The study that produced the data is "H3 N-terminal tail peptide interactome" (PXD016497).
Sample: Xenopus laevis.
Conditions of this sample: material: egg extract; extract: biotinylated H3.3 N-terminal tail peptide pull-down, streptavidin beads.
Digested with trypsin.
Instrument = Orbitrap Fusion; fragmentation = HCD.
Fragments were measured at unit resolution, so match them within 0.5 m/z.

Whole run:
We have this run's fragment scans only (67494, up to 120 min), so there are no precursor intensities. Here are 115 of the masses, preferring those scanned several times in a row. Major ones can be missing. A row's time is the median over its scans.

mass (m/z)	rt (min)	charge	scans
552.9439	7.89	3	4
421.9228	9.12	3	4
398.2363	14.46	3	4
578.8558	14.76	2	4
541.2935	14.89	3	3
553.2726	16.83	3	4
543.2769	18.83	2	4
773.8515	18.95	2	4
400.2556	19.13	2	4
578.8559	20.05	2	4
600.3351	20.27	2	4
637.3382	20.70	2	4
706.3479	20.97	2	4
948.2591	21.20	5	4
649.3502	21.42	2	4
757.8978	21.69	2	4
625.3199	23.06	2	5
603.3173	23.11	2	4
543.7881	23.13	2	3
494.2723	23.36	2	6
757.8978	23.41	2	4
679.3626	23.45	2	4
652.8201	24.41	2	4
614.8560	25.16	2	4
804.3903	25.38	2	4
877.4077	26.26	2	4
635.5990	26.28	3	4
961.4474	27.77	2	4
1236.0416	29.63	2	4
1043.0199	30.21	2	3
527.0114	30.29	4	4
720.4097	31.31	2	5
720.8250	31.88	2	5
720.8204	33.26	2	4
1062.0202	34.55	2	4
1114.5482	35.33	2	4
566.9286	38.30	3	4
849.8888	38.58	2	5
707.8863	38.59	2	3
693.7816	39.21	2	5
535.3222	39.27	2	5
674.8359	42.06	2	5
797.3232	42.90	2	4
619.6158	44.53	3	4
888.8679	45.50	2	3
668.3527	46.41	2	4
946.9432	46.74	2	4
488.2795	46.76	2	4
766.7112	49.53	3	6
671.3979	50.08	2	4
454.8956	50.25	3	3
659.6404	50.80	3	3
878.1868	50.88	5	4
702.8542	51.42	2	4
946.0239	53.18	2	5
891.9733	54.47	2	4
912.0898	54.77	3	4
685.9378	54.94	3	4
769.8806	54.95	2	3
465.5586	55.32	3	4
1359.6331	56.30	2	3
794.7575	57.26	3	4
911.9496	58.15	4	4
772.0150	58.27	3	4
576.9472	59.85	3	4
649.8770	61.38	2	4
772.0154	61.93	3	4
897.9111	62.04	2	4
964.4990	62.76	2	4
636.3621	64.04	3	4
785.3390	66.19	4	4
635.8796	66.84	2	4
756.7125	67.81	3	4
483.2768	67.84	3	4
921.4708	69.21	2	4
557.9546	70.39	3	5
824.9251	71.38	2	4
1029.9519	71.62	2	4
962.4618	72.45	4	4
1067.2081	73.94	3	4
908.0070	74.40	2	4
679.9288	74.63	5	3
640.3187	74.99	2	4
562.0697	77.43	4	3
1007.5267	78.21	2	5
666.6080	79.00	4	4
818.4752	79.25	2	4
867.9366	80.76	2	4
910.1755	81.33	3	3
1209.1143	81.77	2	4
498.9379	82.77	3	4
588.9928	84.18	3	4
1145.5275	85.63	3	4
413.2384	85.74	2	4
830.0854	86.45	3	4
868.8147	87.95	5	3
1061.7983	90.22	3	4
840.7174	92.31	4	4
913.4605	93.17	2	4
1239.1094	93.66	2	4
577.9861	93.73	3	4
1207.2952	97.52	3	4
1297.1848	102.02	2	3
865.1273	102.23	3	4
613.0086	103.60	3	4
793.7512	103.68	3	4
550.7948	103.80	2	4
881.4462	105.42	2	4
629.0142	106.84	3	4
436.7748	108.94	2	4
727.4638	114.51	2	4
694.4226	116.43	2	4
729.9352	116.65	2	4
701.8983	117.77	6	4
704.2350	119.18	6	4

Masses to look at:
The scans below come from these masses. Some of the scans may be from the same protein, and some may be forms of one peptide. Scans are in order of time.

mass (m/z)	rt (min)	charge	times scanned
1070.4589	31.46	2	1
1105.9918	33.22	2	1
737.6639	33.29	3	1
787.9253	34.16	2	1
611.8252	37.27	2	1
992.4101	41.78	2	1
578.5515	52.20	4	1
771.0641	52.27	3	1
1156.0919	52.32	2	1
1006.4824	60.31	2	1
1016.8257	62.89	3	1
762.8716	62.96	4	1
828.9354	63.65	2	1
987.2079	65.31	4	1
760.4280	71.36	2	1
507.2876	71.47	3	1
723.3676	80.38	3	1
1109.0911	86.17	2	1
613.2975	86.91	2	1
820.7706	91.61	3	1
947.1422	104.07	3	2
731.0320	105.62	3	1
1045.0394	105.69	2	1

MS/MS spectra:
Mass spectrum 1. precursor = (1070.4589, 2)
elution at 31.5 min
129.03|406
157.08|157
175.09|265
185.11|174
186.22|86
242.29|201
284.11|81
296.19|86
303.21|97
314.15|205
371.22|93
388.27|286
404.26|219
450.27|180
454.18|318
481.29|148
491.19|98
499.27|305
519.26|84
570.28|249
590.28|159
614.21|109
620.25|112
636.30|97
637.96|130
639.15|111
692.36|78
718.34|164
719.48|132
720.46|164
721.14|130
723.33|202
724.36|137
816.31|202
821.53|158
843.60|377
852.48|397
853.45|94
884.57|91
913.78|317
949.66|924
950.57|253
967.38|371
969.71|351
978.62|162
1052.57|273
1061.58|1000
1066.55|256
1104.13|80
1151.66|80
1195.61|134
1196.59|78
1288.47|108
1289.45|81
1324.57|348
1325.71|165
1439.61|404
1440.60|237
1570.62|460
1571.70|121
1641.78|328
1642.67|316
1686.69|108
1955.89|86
Fragment ions: precursor-H2O++ = 1061.58, y13+ = 1570.62, y12+ = 1439.61, y7+ = 852.48, y8+ = 967.38, y11+ = 1324.57, y14+ = 1641.78, y16++ = 913.78, y14+ iso1 = 1642.67, b5+ = 499.27, y1+ = 175.09, y9+ = 1066.55, b6+ = 570.28, y12+ iso1 = 1440.60, b3+ = 314.15, y6+ = 723.33, b8+ = 816.31, y3+ = 450.27, b2+ = 185.11, y11+ iso1 = 1325.71, y12++ = 720.46, y17++ = 978.62, y14++ = 821.53, a2+ or y1-H2O+ = 157.08, b5-H2O+ = 481.29, y10+ = 1195.61, y13+ iso1 = 1571.70, b12+ = 1288.47, y5+ = 636.30, y2+ = 303.21, y7+ iso1 = 853.45, b4+ = 371.22, b3-H2O+ = 296.19, y17+ = 1955.89, b12+ iso1 = 1289.45, y10+ iso1 = 1196.59
Peptide: SPEGQAMDEEVDESGEFKR (firm)

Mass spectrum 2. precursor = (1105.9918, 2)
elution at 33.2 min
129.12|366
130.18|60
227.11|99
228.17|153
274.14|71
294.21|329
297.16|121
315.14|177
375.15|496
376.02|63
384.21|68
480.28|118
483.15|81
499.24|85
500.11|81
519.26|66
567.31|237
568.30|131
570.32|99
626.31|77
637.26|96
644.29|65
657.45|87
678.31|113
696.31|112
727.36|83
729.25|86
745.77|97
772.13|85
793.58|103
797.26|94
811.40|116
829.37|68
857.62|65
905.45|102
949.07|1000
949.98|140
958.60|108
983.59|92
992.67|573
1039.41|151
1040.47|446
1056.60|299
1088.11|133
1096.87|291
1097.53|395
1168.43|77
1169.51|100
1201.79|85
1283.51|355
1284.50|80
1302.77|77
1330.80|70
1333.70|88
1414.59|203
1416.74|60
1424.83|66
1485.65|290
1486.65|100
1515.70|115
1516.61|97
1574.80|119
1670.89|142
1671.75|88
Fragment ions: y17++ = 949.07, y18++ = 992.67, y1-H2O+ = 129.12, y11+ = 1283.51, y2+ = 294.21, y19++ = 1056.60, precursor-H2O++ = 1096.87, y13+ = 1485.65, y5+ = 567.31, y12+ = 1414.59, b3+ = 315.14, b2+ = 228.17, y9+ = 1039.41, y15+ = 1670.89, b3-H2O+ = 297.16, y4+ = 480.28, y7+ = 811.40, b14+ = 1515.70, y6-H2O+ = 678.31, y6+ = 696.31, y13+ iso1 = 1486.65, a6+ = 570.32, b14+ iso1 = 1516.61, y18-H2O++ = 983.59, y15+ iso1 = 1671.75, y11+ iso1 = 1284.50, y10+ = 1168.43, a4+ = 384.21
Peptide: VKSPEGQAMDEEVDESGEFK (firm)

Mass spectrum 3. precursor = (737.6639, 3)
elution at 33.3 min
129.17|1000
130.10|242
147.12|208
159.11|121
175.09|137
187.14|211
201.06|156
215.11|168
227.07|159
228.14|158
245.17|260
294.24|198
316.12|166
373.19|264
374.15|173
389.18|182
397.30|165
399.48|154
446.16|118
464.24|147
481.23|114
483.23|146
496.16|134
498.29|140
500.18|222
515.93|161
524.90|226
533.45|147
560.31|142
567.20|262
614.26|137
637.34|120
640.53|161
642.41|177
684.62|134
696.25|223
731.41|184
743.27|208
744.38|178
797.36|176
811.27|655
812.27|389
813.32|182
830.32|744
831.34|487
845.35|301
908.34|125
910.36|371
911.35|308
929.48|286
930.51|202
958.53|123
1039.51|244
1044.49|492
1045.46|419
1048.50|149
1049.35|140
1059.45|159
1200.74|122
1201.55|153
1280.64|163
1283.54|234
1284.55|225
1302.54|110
The same neutral mass as scan 2, at another charge and at about the same time. Shared peaks include that scan's y2+, y5+, y6+, y7+ and y9+.
Fragment ions: y1-H2O+ = 129.17, y7+ = 811.27, y7+ iso1 = 812.27, y8+ = 910.36, y5+ = 567.20, y9+ = 1039.51, y11+ or b12-H2O+ = 1283.54, y6+ = 696.25, y1+ = 147.12, y13++ = 743.27, y2+ = 294.24, y11++ or b12-H2O++ = 642.41, b8+ = 797.36
Peptide: VKSPEGQAMDEEVDESGEFK (firm)

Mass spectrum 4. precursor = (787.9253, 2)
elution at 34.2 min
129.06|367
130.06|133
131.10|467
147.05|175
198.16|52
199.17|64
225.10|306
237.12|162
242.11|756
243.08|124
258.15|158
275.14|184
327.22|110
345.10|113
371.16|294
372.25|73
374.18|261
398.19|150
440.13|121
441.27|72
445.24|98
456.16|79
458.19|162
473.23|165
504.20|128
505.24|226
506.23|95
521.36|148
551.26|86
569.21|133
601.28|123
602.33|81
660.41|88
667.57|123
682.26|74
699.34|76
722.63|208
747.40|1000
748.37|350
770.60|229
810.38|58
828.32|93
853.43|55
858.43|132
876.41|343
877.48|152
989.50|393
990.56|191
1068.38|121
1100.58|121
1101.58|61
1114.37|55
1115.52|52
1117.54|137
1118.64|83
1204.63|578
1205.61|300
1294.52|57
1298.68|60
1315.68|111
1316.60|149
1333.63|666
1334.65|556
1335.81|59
Fragment ions: y6+ = 747.40, b2+ = 242.11, y11+ = 1333.63, y10+ = 1204.63, y11+ iso1 = 1334.65, y8+ = 989.50, y1-H2O+ = 129.06, y6+ iso1 = 748.37, y7+ = 876.41, b2-NH3+ = 225.10, y10+ iso1 = 1205.61, b3+ = 371.16, y3+ = 374.18, y8+ iso1 = 990.56, y2+ = 275.14, y1+ = 147.05, b4+ = 458.19, y2-NH3+ = 258.15, y7+ iso1 = 877.48, y11-NH3+ = 1316.60, y4+ = 521.36, y9+ = 1117.54, b5-NH3+ = 569.21, y7-H2O+ = 858.43, y4-NH3+ = 504.20, y11++ = 667.57, y9-NH3+ = 1100.58, b4-H2O+ = 440.13, y11-H2O+ = 1315.68, b7+ = 828.32, y9+ iso1 = 1118.64, b6+ = 699.34, b6-NH3+ = 682.26, b3+ iso1 = 372.25, y9-NH3+ iso1 = 1101.58, b7-H2O+ = 810.38
Peptide: LQESQLEPEFVKK (firm)

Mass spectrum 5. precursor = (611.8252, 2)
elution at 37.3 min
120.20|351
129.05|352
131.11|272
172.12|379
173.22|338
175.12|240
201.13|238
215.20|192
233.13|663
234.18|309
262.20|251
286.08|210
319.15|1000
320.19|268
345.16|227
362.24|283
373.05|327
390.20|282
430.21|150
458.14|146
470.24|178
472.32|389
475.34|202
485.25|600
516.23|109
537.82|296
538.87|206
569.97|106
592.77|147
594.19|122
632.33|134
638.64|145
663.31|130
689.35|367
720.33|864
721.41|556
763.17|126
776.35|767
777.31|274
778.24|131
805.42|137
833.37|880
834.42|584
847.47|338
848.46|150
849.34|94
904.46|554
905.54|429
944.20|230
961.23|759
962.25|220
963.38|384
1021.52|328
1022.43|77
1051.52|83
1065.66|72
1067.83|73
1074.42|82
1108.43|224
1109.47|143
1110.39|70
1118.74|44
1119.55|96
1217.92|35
Fragment ions: b3+ = 319.15, y8+ = 833.37, y7+ = 720.33, b5-H2O+ = 485.25, y8+ iso1 = 834.42, y9+ = 904.46, b2+ = 172.12, y1-H2O+ = 129.05, Imm-F = 120.20, y2+ = 234.18, y3+ = 362.24, b4+ = 390.20, y3-NH3+ = 345.16, y4+ = 475.34, y6+ = 663.31, y10+ = 1051.52
Peptide: NGFALGSTIQSK (firm)

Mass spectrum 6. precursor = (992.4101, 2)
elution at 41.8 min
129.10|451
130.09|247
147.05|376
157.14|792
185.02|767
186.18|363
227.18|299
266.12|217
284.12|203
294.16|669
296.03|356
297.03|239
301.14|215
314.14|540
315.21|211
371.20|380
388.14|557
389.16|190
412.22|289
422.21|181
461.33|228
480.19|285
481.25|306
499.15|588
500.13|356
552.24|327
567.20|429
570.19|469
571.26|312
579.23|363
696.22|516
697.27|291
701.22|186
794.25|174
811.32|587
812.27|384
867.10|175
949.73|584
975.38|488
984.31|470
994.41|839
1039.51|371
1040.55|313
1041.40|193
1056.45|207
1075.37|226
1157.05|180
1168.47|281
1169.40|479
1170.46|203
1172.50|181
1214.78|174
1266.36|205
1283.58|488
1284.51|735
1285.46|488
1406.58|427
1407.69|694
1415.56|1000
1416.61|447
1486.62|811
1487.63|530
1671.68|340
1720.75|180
Relative to scan 1, the neutral mass is about 156.10 Da lighter. The peaks in common include scan 1's b2+, b3+, b4+, b5+ and b6+. Moved by the same mass: scan 1's y2+ to 147.05 (y1+ here), y3+ to 294.16 (y2+ here), y5+ to 480.19 (y4+ here), y6+ to 567.20 (y5+ here), y7+ to 696.22 (y6+ here).
Fragment ions: a2+ = 157.14, b2+ = 185.02, y2+ = 294.16, b5+ = 499.15, y7+ = 811.32, b3+ = 314.14, y6+ = 696.22, y11+ = 1283.58, precursor-NH3++ = 984.31, b6+ = 570.19, y1-H2O+ = 129.10, y5+ = 567.20, y7+ iso1 = 812.27, b4+ = 371.20, y1+ = 147.05, y9+ = 1039.51, b3-H2O+ = 296.03, b6-H2O+ = 552.24, y6+ iso1 = 697.27, y4+ = 480.19, y10+ = 1168.47, b10-H2O+ = 1056.45, y11-NH3+ = 1266.36, b7+ = 701.22, y7-NH3+ = 794.25
Peptide: SPEGQAMDEEVDESGEFK (firm)

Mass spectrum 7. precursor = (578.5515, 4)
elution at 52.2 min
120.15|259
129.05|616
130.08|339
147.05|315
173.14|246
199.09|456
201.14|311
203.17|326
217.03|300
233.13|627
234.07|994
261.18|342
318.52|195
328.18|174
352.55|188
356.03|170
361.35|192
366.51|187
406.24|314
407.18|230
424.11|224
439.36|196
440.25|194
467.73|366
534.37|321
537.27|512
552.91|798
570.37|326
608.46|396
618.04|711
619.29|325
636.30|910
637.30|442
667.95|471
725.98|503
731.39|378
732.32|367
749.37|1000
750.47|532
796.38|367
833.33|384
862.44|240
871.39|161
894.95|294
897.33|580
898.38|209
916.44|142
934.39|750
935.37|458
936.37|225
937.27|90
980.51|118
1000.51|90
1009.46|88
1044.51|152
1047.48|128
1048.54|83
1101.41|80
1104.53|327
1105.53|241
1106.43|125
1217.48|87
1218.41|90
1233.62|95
Fragment ions: b7+ = 749.37, y2+ = 234.07, b6+ = 636.30, y11++ = 552.91, y9+ = 934.39, y1-H2O+ = 129.05, b7+ iso1 = 750.47, b5+ = 537.27, y13++ = 667.95, y9+ iso1 = 935.37, b6+ iso1 = 637.30, b7-H2O+ = 731.39, y9++ = 467.73, y11+ = 1104.53, b6-NH3+ = 619.29, y5+ = 534.37, y1+ = 147.05, y4+ = 406.24, y2-NH3+ = 217.03, y11+ iso1 = 1105.53, b8+ = 862.44, b4+ = 424.11, y8++ = 439.36, b6++ = 318.52, y9-H2O+ = 916.44, y10+ = 1047.48, y12+ = 1233.62, y10+ iso1 = 1048.54
Peptide: QGHTLVLLDTEGLGDVEKGDSK (firm)

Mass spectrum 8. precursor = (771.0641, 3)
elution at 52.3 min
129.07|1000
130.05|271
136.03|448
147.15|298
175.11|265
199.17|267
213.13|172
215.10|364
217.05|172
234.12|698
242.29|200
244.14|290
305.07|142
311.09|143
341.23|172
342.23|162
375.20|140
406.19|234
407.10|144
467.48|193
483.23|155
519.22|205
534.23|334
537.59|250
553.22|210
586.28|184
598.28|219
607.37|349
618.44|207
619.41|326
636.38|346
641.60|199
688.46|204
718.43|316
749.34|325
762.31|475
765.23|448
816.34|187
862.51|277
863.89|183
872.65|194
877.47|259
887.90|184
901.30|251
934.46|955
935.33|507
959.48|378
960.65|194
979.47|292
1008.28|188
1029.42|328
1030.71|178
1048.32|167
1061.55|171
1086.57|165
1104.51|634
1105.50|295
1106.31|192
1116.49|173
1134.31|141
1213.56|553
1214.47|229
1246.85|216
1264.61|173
The same neutral mass as scan 7, in a different charge state and at about the same time. Shared peaks include that scan's b7+, b8+, y1+, y2+, y4+, y5+, y9+ and y11+.
Fragment ions: y1-H2O+ = 129.07, y9+ = 934.46, y2+ = 234.12, y11+ = 1104.51, y9+ iso1 = 935.33, y7+ = 762.31, precursor-H2O+++ = 765.23, b9-H2O+ = 959.48, b6+ = 636.38, y5+ = 534.23, b7+ = 749.34, y1+ = 147.15, y11+ iso1 = 1105.50, b8+ = 862.51, y3++ = 175.11, y8+ = 877.47, y4+ = 406.19, b5-H2O+ = 519.22, b9-H2O+ iso1 = 960.65, y17++ = 887.90, b20-H2O++ = 1030.71, b12+ = 1264.61, y2-NH3+ = 217.05, b10-NH3+ = 1061.55, b3-H2O+ = 305.07, b7++ = 375.20
Peptide: QGHTLVLLDTEGLGDVEKGDSK (firm)

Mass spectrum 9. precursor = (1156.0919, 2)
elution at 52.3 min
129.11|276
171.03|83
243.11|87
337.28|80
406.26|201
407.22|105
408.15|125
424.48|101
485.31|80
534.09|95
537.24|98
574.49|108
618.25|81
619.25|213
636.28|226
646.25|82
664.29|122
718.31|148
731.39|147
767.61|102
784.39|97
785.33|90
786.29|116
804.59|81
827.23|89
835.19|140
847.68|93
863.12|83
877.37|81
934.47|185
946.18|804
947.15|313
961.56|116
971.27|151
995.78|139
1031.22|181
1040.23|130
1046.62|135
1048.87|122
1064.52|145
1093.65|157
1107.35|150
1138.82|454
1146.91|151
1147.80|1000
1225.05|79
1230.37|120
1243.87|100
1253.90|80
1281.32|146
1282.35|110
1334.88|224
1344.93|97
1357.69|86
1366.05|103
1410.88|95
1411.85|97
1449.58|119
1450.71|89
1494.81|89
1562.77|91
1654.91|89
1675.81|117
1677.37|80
The same neutral mass as scan 8, at another charge and at about the same time. The peaks in common include scan 8's b6+, y5+, y8+ and y9+.
Fragment ions: y1-H2O+ = 129.11, b6+ = 636.28, y13+ = 1334.88, b6-NH3+ = 619.25, y4+ or b4-H2O+ = 406.26, y9+ = 934.47, b7-H2O+ = 731.39, y14+ = 1449.58, y16+ = 1675.81, b5+ = 537.24, y5+ = 534.09, y15+ = 1562.77, y14+ iso1 = 1450.71, y6-NH3+ = 646.25, b6-H2O+ = 618.25, y8+ = 877.37
Peptide: QGHTLVLLDTEGLGDVEKGDSK (good)

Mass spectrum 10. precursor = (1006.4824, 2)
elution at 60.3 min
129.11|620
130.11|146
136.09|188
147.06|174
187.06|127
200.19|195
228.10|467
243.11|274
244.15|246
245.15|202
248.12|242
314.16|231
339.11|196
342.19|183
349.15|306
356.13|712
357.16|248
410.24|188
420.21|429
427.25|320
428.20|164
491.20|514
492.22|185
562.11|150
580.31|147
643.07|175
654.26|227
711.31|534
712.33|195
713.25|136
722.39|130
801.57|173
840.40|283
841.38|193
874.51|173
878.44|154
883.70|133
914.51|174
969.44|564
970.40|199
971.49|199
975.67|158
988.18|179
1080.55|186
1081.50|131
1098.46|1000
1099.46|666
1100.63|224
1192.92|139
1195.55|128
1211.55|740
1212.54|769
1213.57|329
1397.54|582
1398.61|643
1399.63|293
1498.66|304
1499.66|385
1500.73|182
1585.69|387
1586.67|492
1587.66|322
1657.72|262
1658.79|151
Fragment ions: y10+ = 1098.46, y11+ = 1211.55, b3+ = 356.13, y10+ iso1 = 1099.46, y1-H2O+ = 129.11, y12+ = 1397.54, y9+ = 969.44, y7+ = 711.31, y5+ = 491.20, b2+ = 228.10, y4+ = 420.21, y14+ = 1585.69, b4+ = 427.25, y3+ = 349.15, y13+ = 1498.66, y8+ = 840.40, b3+ iso1 = 357.16, y2+ = 248.12, y6+ = 654.26, y9+ iso1 = 970.40, b3-NH3+ = 339.11, y7+ iso1 = 712.33, a2+ = 200.19, y8+ iso1 = 841.38, b4-NH3+ = 410.24, Imm-Y = 136.09, y5+ iso1 = 492.22, y1+ = 147.06, b8+ = 914.51
Peptide: LNQASTWLEEEGYAATTK (firm)

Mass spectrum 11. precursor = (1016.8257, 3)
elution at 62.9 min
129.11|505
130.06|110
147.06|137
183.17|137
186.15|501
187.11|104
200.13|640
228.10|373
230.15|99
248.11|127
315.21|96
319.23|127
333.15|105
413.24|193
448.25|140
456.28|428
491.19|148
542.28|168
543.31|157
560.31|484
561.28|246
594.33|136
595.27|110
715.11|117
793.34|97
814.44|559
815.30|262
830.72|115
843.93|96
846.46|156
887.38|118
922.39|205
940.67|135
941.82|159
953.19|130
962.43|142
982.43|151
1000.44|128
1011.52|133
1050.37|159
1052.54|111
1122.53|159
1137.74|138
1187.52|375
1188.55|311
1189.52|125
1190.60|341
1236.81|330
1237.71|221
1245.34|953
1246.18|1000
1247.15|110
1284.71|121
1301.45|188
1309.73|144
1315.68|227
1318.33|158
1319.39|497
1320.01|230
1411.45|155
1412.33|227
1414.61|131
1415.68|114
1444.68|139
Fragment ions: y21++ = 1245.34, a2+ = 200.13, y1-H2O+ = 129.11, b5+ = 560.31, y10+ = 1187.52, b2+ = 228.10, y10+ iso1 = 1188.55, y5+ = 561.28, y8+ = 922.39, b4+ = 413.24, b22++ = 1301.45, b5-H2O+ = 542.28, y9+ = 1050.37, y24++ = 1411.45, y22-H2O++ = 1309.73, y4+ = 448.25, y1+ = 147.06, y10++ = 594.33, y12+ = 1414.61, b17++ = 1000.44, y2+ = 248.11, y3+ = 319.23, b8+ = 887.38, y12+ iso1 = 1415.68, y2-H2O+ = 230.15, y7+ = 793.34
Peptide: NIGKFPTETQEEFLNIHQECEIEATK (firm)

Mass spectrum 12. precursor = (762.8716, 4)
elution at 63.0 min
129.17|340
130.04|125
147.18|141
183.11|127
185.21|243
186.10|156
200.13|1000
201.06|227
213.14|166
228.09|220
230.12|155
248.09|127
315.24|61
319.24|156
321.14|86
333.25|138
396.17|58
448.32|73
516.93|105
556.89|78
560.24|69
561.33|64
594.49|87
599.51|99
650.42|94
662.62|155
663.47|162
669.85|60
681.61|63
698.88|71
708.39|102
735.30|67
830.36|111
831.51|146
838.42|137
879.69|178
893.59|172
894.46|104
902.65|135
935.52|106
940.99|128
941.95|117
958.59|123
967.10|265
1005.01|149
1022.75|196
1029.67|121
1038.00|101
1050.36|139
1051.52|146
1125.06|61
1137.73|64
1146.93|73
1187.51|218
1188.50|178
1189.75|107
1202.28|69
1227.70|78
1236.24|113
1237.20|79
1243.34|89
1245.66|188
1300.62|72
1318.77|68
Same neutral mass as scan 11, at another charge and at about the same time. Recurring here: scan 11's b5+, y1+, y2+, y3+, y4+, y9+, y10+ and y10++.
Fragment ions: a2+ = 200.13, y1-H2O+ = 129.17, y16++ = 967.10, b2+ = 228.09, y10+ = 1187.51, b11+ = 1245.66, y22+++ = 879.69, y10+ iso1 = 1188.50, y15-H2O++ = 893.59, y3+ = 319.24, y2-H2O+ = 230.12, y1+ = 147.18, y9+ = 1050.36, y15++ = 902.65, y2+ = 248.09, b21+++ or y21+++ = 830.36, y10++ = 594.49, b11-H2O+ = 1227.70, y4+ = 448.32, y11+ = 1300.62, b5+ = 560.24, y22++ = 1318.77, b4-NH3+ = 396.17
Peptide: NIGKFPTETQEEFLNIHQECEIEATK (firm)

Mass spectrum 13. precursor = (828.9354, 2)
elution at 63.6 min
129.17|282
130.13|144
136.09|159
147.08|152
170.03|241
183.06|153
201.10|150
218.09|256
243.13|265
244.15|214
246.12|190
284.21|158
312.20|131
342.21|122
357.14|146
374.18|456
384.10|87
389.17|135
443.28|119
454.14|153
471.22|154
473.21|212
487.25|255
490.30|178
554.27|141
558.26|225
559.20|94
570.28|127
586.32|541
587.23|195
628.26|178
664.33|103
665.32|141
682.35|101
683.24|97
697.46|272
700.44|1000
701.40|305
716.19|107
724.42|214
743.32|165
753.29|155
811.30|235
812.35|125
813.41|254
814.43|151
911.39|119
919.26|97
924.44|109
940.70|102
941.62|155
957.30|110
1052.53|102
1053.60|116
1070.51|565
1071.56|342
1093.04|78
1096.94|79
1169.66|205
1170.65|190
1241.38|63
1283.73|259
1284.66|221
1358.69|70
Fragment ions: y6+ = 700.44, y9+ = 1070.51, y5-NH3+ = 586.32, b3+ = 374.18, y9+ iso1 = 1071.56, y6+ iso1 = 701.40, y1-H2O+ = 129.17, y11+ = 1283.73, a2+ = 218.09, y7+ = 813.41, y11+ iso1 = 1284.66, y4-NH3+ = 473.21, y10+ = 1169.66, b5+ = 587.23, b2+ = 246.12, y10+ iso1 = 1170.65, y4+ = 490.30, y8+ = 941.62, b4-NH3+ or y8++ = 471.22, y1+ = 147.08, y7+ iso1 = 814.43, b3-NH3+ = 357.14, y3+ = 389.17, b5-NH3+ = 570.28, y9-NH3+ = 1053.60, b8+ = 957.30, b6+ = 716.19
Peptide: NMQNVEQLPLTLEK (firm)

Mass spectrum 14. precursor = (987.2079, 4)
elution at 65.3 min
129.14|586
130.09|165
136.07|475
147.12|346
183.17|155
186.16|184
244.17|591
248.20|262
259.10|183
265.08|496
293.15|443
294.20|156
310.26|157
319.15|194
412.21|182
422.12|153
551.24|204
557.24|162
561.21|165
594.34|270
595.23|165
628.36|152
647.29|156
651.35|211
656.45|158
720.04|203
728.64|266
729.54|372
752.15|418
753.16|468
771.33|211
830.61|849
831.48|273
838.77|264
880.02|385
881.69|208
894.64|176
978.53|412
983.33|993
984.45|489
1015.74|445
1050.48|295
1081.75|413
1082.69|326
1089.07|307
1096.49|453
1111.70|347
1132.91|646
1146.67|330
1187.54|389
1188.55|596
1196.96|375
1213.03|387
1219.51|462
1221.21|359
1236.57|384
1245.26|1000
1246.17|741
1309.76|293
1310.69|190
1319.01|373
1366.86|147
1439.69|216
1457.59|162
Against scan 12, the neutral mass is about 897.35 Da heavier. Recurring here: scan 12's y1+, y2+, y3+, y9+, y10+, y10++, y22++ and y22+++.
Fragment ions: y29+++ = 1132.91, y1-H2O+ = 129.14, a2+ = 265.08, Imm-Y = 136.07, b2+ = 293.15, y18++ = 1081.75, y10+ = 1187.54, y22+++ = 880.02, y20++ = 1196.96, y22++ = 1319.01, y1+ = 147.12, y19++ = 1146.67, y28+++ = 1089.07, y9+ = 1050.48, b11+ = 1309.76, y10++ = 594.34, y2+ = 248.20, b12-NH3+ or b24-H2O++ = 1439.69, b4+ = 551.24, y3+ = 319.15, b11+ iso1 = 1310.69, y5+ = 561.21, b3+ = 422.12
Peptide: YEEEMSKNIGKFPTETQEEFLN[+0.9840]IHQECEIEATK (tentative) or YEEEMSKNIGKFPTETQ[+0.9840]EEFLNIHQECEIEATK (speculative) or YEEEMSKNIGKFPTETQEEFLNIHQ[+0.9840]ECEIEATK (speculative) or YEEEMSKN[+0.9840]IGKFPTETQEEFLNIHQECEIEATK (speculative)

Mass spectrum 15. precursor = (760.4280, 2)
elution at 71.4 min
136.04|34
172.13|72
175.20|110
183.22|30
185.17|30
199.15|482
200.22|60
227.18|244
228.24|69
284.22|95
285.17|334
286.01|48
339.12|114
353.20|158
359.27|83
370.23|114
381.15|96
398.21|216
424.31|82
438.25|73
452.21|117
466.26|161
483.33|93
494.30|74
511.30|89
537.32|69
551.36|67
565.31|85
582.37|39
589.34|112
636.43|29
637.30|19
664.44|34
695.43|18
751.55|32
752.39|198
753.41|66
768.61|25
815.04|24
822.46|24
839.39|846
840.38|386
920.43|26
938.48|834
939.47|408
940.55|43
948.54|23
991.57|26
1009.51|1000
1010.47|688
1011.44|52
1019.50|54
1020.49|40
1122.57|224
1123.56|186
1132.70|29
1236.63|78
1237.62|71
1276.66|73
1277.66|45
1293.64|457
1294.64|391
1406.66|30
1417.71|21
Fragment ions: y9+ = 1009.51, y7+ = 839.39, y8+ = 938.48, y9+ iso1 = 1010.47, a2+ = 199.15, y12+ = 1293.64, y8+ iso1 = 939.47, y12+ iso1 = 1294.64, y7+ iso1 = 840.38, b2+ = 227.18, y10+ = 1122.57, b4+ = 398.21, y6+ = 752.39, y10+ iso1 = 1123.56, a4+ = 370.23, y5+ = 589.34, y1+ = 175.20, b4-NH3+ = 381.15, b3+ = 284.22, a5+ = 483.33, b5+ = 511.30, b6-NH3+ = 565.31, y3+ = 359.27, y11+ = 1236.63, b5-NH3+ = 494.30, y12-NH3+ = 1276.66, y11+ iso1 = 1237.62, y6+ iso1 = 753.41, y12-NH3+ iso1 = 1277.66, b6+ = 582.37, b7-NH3+ = 664.44, Imm-Y = 136.04, y13+ = 1406.66, y9-H2O+ = 991.57, y8-H2O+ = 920.43, b8+ = 768.61, y7-NH3+ = 822.46
Peptide: LLGNLAVSYTEAIR (firm)

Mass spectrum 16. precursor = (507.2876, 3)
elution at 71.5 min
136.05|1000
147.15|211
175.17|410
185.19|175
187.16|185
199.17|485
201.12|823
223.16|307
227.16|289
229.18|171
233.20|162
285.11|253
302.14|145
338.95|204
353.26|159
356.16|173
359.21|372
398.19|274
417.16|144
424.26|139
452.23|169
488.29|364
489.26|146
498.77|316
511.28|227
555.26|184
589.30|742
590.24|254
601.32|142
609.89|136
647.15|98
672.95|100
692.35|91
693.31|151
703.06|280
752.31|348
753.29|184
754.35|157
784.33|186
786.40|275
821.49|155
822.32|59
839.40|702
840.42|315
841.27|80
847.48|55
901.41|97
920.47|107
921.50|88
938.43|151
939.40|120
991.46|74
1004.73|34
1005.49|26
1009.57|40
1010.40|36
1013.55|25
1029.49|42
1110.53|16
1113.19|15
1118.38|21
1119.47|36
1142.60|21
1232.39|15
The same neutral mass as scan 15, in a different charge state and at about the same time. The peaks in common include scan 15's b5+, y1+, y3+, y5+, y6+, y7+, y8+ and y9+.
Fragment ions: Imm-Y = 136.05, y5+ = 589.30, y7+ = 839.40, a2+ = 199.17, y1+ = 175.17, y3+ = 359.21, y4+ = 488.29, y6+ = 752.31, y7+ iso1 = 840.42, b2+ = 227.16, b4+ = 398.19, y5+ iso1 = 590.24, b5+ = 511.28, y6+ iso1 = 753.29, y8+ = 938.43, y4+ iso1 = 489.26, y11-H2O++ = 609.89, y8-H2O+ = 920.47, y12++ = 647.15, y9-H2O+ = 991.46, y9+ = 1009.57
Peptide: LLGNLAVSYTEAIR (firm)

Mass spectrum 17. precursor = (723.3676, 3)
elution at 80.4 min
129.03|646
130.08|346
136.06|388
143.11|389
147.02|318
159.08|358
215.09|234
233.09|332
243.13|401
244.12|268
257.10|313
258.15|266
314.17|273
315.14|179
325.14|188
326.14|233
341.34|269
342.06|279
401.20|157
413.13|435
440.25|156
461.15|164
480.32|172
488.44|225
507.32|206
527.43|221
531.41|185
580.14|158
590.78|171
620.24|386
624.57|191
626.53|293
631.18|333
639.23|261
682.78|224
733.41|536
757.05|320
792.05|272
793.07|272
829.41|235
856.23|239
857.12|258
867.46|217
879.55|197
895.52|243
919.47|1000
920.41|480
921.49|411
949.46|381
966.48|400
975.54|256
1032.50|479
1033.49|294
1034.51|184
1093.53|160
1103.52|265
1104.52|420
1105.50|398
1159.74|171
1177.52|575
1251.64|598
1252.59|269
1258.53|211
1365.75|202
Fragment ions: y1-H2O+ = 129.03, y10+ = 1251.64, y9+ = 1104.52, b2+ = 143.11, y5+ = 631.18, y1+ = 147.02, b3+ = 257.10, y10++ = 626.53, y13++ = 792.05, y10+ iso1 = 1252.59, y8+ = 975.54, b4-H2O+ = 326.14, y8++ = 488.44, y11++ = 682.78, b5-NH3+ = 440.25
Peptide: AANSLEAFIFETQDKLDQK (firm)

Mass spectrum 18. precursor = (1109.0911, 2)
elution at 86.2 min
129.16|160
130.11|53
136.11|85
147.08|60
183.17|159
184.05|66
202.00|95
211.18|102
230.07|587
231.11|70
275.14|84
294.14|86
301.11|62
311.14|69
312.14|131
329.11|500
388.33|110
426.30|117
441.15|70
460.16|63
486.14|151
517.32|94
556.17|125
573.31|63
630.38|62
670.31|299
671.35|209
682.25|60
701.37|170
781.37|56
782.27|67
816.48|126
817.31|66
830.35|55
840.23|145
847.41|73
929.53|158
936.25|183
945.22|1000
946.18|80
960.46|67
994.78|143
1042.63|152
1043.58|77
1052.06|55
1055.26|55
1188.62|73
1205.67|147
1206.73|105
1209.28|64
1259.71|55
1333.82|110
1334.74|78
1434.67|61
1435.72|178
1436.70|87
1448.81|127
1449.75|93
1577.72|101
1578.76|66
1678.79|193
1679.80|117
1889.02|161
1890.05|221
Fragment ions: y16++ = 945.22, b2+ = 230.07, b3+ = 329.11, y16+ iso1 = 1890.05, y14+ = 1678.79, y6+ = 701.37, y16+ = 1889.02, y1-H2O+ = 129.16, y8+ = 929.53, y9+ = 1042.63, y10+ = 1205.67, y14++ = 840.23, y17++ = 994.78, b3-NH3+ = 312.14, y12+ = 1448.81, y7+ = 816.48, y14+ iso1 = 1679.80, b4+ = 426.30, y11+ = 1333.82, y3+ = 388.33, y10+ iso1 = 1206.73, y13+ = 1577.72, a2+ = 202.00, y4+ = 517.32, y12+ iso1 = 1449.75, Imm-Y = 136.11, y2+ = 275.14, y11+ iso1 = 1334.74, y9+ iso1 = 1043.58, y10-NH3+ = 1188.62, b3-H2O+ = 311.14, y13+ iso1 = 1578.76, y7+ iso1 = 817.31, a3+ = 301.11, y5+ = 630.38, y1+ = 147.08, y18++ = 1052.06
Peptide: NDVPITEDQYLLDALELKK (firm)

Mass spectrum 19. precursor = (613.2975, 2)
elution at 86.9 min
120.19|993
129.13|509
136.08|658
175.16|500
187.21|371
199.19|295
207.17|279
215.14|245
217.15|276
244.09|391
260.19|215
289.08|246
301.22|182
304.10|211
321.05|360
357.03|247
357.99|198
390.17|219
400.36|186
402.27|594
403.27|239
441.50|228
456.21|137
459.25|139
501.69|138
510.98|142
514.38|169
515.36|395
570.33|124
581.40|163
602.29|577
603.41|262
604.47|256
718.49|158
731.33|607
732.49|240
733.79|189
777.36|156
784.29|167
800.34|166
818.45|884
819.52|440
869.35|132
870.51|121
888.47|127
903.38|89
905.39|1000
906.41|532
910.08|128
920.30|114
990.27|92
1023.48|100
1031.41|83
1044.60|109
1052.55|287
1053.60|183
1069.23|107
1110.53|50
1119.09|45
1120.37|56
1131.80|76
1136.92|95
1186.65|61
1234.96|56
Fragment ions: y8+ = 905.39, Imm-F = 120.19, y7+ = 818.45, y6+ = 731.33, y3+ = 402.27, y5+ = 602.29, y8+ iso1 = 906.41, y1+ = 175.16, y7+ iso1 = 819.52, y4+ = 515.36, b2+ = 321.05, y9+ = 1052.55, y5+ iso1 = 603.41, y2+ = 289.08, y6+ iso1 = 732.49, b3-H2O+ = 390.17, y9+ iso1 = 1053.60, a9+ = 1023.48
Peptide: [+42.0106]-MFSSESILNR (firm)

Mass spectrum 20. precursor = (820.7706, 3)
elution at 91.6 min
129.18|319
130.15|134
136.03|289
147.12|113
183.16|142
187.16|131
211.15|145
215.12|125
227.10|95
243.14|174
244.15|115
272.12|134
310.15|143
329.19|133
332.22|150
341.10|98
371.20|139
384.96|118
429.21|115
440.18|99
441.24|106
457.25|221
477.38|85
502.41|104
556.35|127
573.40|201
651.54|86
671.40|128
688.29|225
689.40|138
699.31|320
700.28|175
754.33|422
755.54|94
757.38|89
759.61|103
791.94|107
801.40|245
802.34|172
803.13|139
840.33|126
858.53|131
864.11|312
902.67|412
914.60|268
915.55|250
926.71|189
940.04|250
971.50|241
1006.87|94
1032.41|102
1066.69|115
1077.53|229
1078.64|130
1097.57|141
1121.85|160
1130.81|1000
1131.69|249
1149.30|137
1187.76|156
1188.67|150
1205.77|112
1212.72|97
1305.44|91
Fragment ions: b6+ = 699.31, y1-H2O+ = 129.18, Imm-Y = 136.03, y8+ = 914.60, y7+ = 801.40, y9+ = 1077.53, y6+ = 688.29, a4+ = 457.25, y5+ = 573.40, b6+ iso1 = 700.28, b3+ = 371.20, y9+ iso1 = 1078.64, a2+ = 215.12, y1+ = 147.12, y10+ = 1205.77, y4+ = 502.41
Peptide: LEKNDVPITEDQYLLDALELK as its M+1 isotope (firm)

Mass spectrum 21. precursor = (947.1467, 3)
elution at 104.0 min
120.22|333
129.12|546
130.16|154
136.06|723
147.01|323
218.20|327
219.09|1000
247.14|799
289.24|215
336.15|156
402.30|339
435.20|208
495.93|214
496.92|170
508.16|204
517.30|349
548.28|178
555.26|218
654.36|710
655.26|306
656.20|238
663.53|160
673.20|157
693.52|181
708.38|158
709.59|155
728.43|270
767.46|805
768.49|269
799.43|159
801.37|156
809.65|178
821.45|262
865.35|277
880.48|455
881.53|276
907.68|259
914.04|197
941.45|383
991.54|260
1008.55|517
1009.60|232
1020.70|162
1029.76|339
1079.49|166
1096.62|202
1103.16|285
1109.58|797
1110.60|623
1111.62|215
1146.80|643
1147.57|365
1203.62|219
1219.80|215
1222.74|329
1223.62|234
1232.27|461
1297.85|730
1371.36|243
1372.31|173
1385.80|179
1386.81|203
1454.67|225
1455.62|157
Fragment ions: a2+ = 219.09, y7+ = 767.46, b2+ = 247.14, y10+ = 1109.58, Imm-Y = 136.06, y6+ = 654.36, y20++ = 1146.80, y10+ iso1 = 1110.60, y1-H2O+ = 129.12, y9+ = 1008.55, y8+ = 880.48, precursor-H2O+++ = 941.45, y5+ = 517.30, y4+ = 402.30, y18++ = 1029.76, Imm-F = 120.22, y11+ = 1222.74, y2+ = 218.20, y1+ = 147.01, y6+ iso1 = 655.26, y19++ = 1103.16, y8+ iso1 = 881.53, y7+ iso1 = 768.49, y22+++ = 821.45, y9-NH3+ = 991.54, y11+ iso1 = 1223.62, y9+ iso1 = 1009.60, b13+ = 1454.67, y21++ = 1203.62, y10++ = 555.26, y3+ = 289.24, b21++ = 1219.80, b4+ = 435.20, y12++ = 693.52, y12+ = 1385.80, b14++ = 809.65, b5+ = 548.28, y18-H2O++ = 1020.70, b12++ = 663.53, b13+ iso1 = 1455.62
Peptide: VFMGLSFKDENGEYLTQLIHDLAAK (firm)

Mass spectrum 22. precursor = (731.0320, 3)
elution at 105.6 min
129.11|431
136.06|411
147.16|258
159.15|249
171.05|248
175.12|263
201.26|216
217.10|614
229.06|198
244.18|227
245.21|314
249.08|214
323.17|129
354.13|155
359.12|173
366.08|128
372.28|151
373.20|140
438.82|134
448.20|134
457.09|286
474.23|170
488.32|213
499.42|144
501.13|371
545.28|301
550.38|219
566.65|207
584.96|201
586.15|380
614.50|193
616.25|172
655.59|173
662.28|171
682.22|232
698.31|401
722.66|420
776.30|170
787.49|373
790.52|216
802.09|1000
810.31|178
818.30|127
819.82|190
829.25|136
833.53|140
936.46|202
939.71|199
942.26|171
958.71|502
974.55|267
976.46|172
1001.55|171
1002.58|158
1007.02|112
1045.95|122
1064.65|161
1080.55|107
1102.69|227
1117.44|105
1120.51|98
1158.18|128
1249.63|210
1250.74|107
Fragment ions: a2+ = 217.10, b17++ = 958.71, y1-H2O+ = 129.11, b5+ = 586.15, y7+ = 787.49, y9++ = 501.13, b2+ = 245.21, y5+ or b9++ = 545.28, y1+ = 147.16, y12++ = 682.22, y10+ = 1102.69, y4+ = 488.32, y11+ = 1249.63, y9+ = 1001.55, y3-NH3+ = 372.28, b7+ = 829.25, y11+ iso1 = 1250.74
Peptide: MIPEDDQIFTDVELGVLEK (firm)

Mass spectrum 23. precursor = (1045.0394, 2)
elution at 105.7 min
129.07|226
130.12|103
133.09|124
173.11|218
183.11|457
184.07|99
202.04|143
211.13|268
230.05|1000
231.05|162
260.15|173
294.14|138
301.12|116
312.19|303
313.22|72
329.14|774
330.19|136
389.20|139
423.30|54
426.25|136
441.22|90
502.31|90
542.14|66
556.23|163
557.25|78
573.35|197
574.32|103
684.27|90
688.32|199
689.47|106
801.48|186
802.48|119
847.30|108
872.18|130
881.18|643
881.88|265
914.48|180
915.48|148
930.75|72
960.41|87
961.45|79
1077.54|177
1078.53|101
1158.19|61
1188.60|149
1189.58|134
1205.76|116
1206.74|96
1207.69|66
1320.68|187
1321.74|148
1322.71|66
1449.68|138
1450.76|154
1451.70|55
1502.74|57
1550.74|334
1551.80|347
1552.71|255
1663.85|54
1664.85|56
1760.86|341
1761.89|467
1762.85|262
Relative to scan 18, this peptide measures about 128.10 Da lighter. Shared peaks include scan 18's b2+, b3+ and b4+. Shifted by that mass: scan 18's y3+ to 260.15 (y2+ here), y4+ to 389.20 (y3+ here), y5+ to 502.31 (y4+ here), y6+ to 573.35 (y5+ here), y7+ to 688.32 (y6+ here).
Fragment ions: b2+ = 230.05, b3+ = 329.14, y15++ = 881.18, y13+ iso1 = 1551.80, y15+ = 1760.86, y13+ = 1550.74, b3-NH3+ = 312.19, y1-H2O+ = 129.07, y6+ = 688.32, y5+ = 573.35, y11+ = 1320.68, y7+ = 801.48, y8+ = 914.48, y9+ = 1077.54, y2+ = 260.15, y5-NH3+ = 556.23, y12+ iso1 = 1450.76, y10-NH3+ = 1188.60, y11+ iso1 = 1321.74, a2+ = 202.04, y3+ = 389.20, y12+ = 1449.68, b4+ = 426.25, y10-NH3+ iso1 = 1189.58, y7+ iso1 = 802.48, a3+ = 301.12, y10+ = 1205.76, y6+ iso1 = 689.47, y9+ iso1 = 1078.53, y10+ iso1 = 1206.74, y4+ = 502.31, y5-NH3+ iso1 = 557.25, y16++ = 930.75, y14+ iso1 = 1664.85, y14+ = 1663.85
Peptide: NDVPITEDQYLLDALELK (firm)

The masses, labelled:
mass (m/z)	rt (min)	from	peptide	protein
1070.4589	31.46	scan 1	SPEGQAMDEEVDESGEFKR	LOC100037176 protein (A2VD69)
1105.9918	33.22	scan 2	VKSPEGQAMDEEVDESGEFK	LOC100037176 protein (A2VD69)
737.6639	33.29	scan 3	VKSPEGQAMDEEVDESGEFK	LOC100037176 protein (A2VD69)
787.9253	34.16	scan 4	LQESQLEPEFVKK	LOC100037176 protein (A2VD69)
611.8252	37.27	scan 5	NGFALGSTIQSK	LOC100037176 protein (A2VD69)
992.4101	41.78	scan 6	SPEGQAMDEEVDESGEFK	LOC100037176 protein (A2VD69)
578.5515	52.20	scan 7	QGHTLVLLDTEGLGDVEKGDSK	LOC100037176 protein (A2VD69)
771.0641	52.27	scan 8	QGHTLVLLDTEGLGDVEKGDSK	LOC100037176 protein (A2VD69)
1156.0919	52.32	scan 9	QGHTLVLLDTEGLGDVEKGDSK	LOC100037176 protein (A2VD69)
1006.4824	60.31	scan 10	LNQASTWLEEEGYAATTK	hyou1.L
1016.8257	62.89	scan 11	NIGKFPTETQEEFLNIHQECEIEATK	LOC100037176 protein (A2VD69)
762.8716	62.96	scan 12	NIGKFPTETQEEFLNIHQECEIEATK	LOC100037176 protein (A2VD69)
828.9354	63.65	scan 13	NMQNVEQLPLTLEK	psmb1.S
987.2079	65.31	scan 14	YEEEMSKNIGKFPTETQEEFLN[+0.9840]IHQECEIEATK (site uncertain)	LOC100037176 protein (A2VD69)
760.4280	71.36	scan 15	LLGNLAVSYTEAIR	LOC100037176 protein (A2VD69)
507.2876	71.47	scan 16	LLGNLAVSYTEAIR	LOC100037176 protein (A2VD69)
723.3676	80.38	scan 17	AANSLEAFIFETQDKLDQK	hyou1.L
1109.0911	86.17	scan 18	NDVPITEDQYLLDALELKK	LOC100037176 protein (A2VD69)
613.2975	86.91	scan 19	[+42.0106]-MFSSESILNR	psmb1.S
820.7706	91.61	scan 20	LEKNDVPITEDQYLLDALELK as its M+1 isotope	LOC100037176 protein (A2VD69)
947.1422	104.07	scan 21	VFMGLSFKDENGEYLTQLIHDLAAK	LOC100037176 protein (A2VD69)
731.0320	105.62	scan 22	MIPEDDQIFTDVELGVLEK	hyou1.L
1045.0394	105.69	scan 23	NDVPITEDQYLLDALELK	LOC100037176 protein (A2VD69)

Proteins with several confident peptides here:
- Scans 1, 2, 3, 4, 5, 6, 7, 8, 9, 11, 12, 14, 15, 16, 18, 20, 21 and 23: 13 peptides of LOC100037176 protein (LOC100037176, A2VD69). These scans cover residues 58-69, 84-105, 149-169, 185-206, 250-262, 289-302 and 332-389 of its 611 residues.
- Scans 10, 17 and 22: 3 peptides of Hypoxia up-regulated protein 1 (hyou1.L, A0A1L8FLI2). These scans cover residues 728-746, 764-781 and 830-848 of its 985 residues.
- Scans 13 and 19: 2 peptides of Proteasome subunit beta (psmb1.S, Q7ZYL1). These scans cover residues 1-10 and 183-196 of its 239 residues.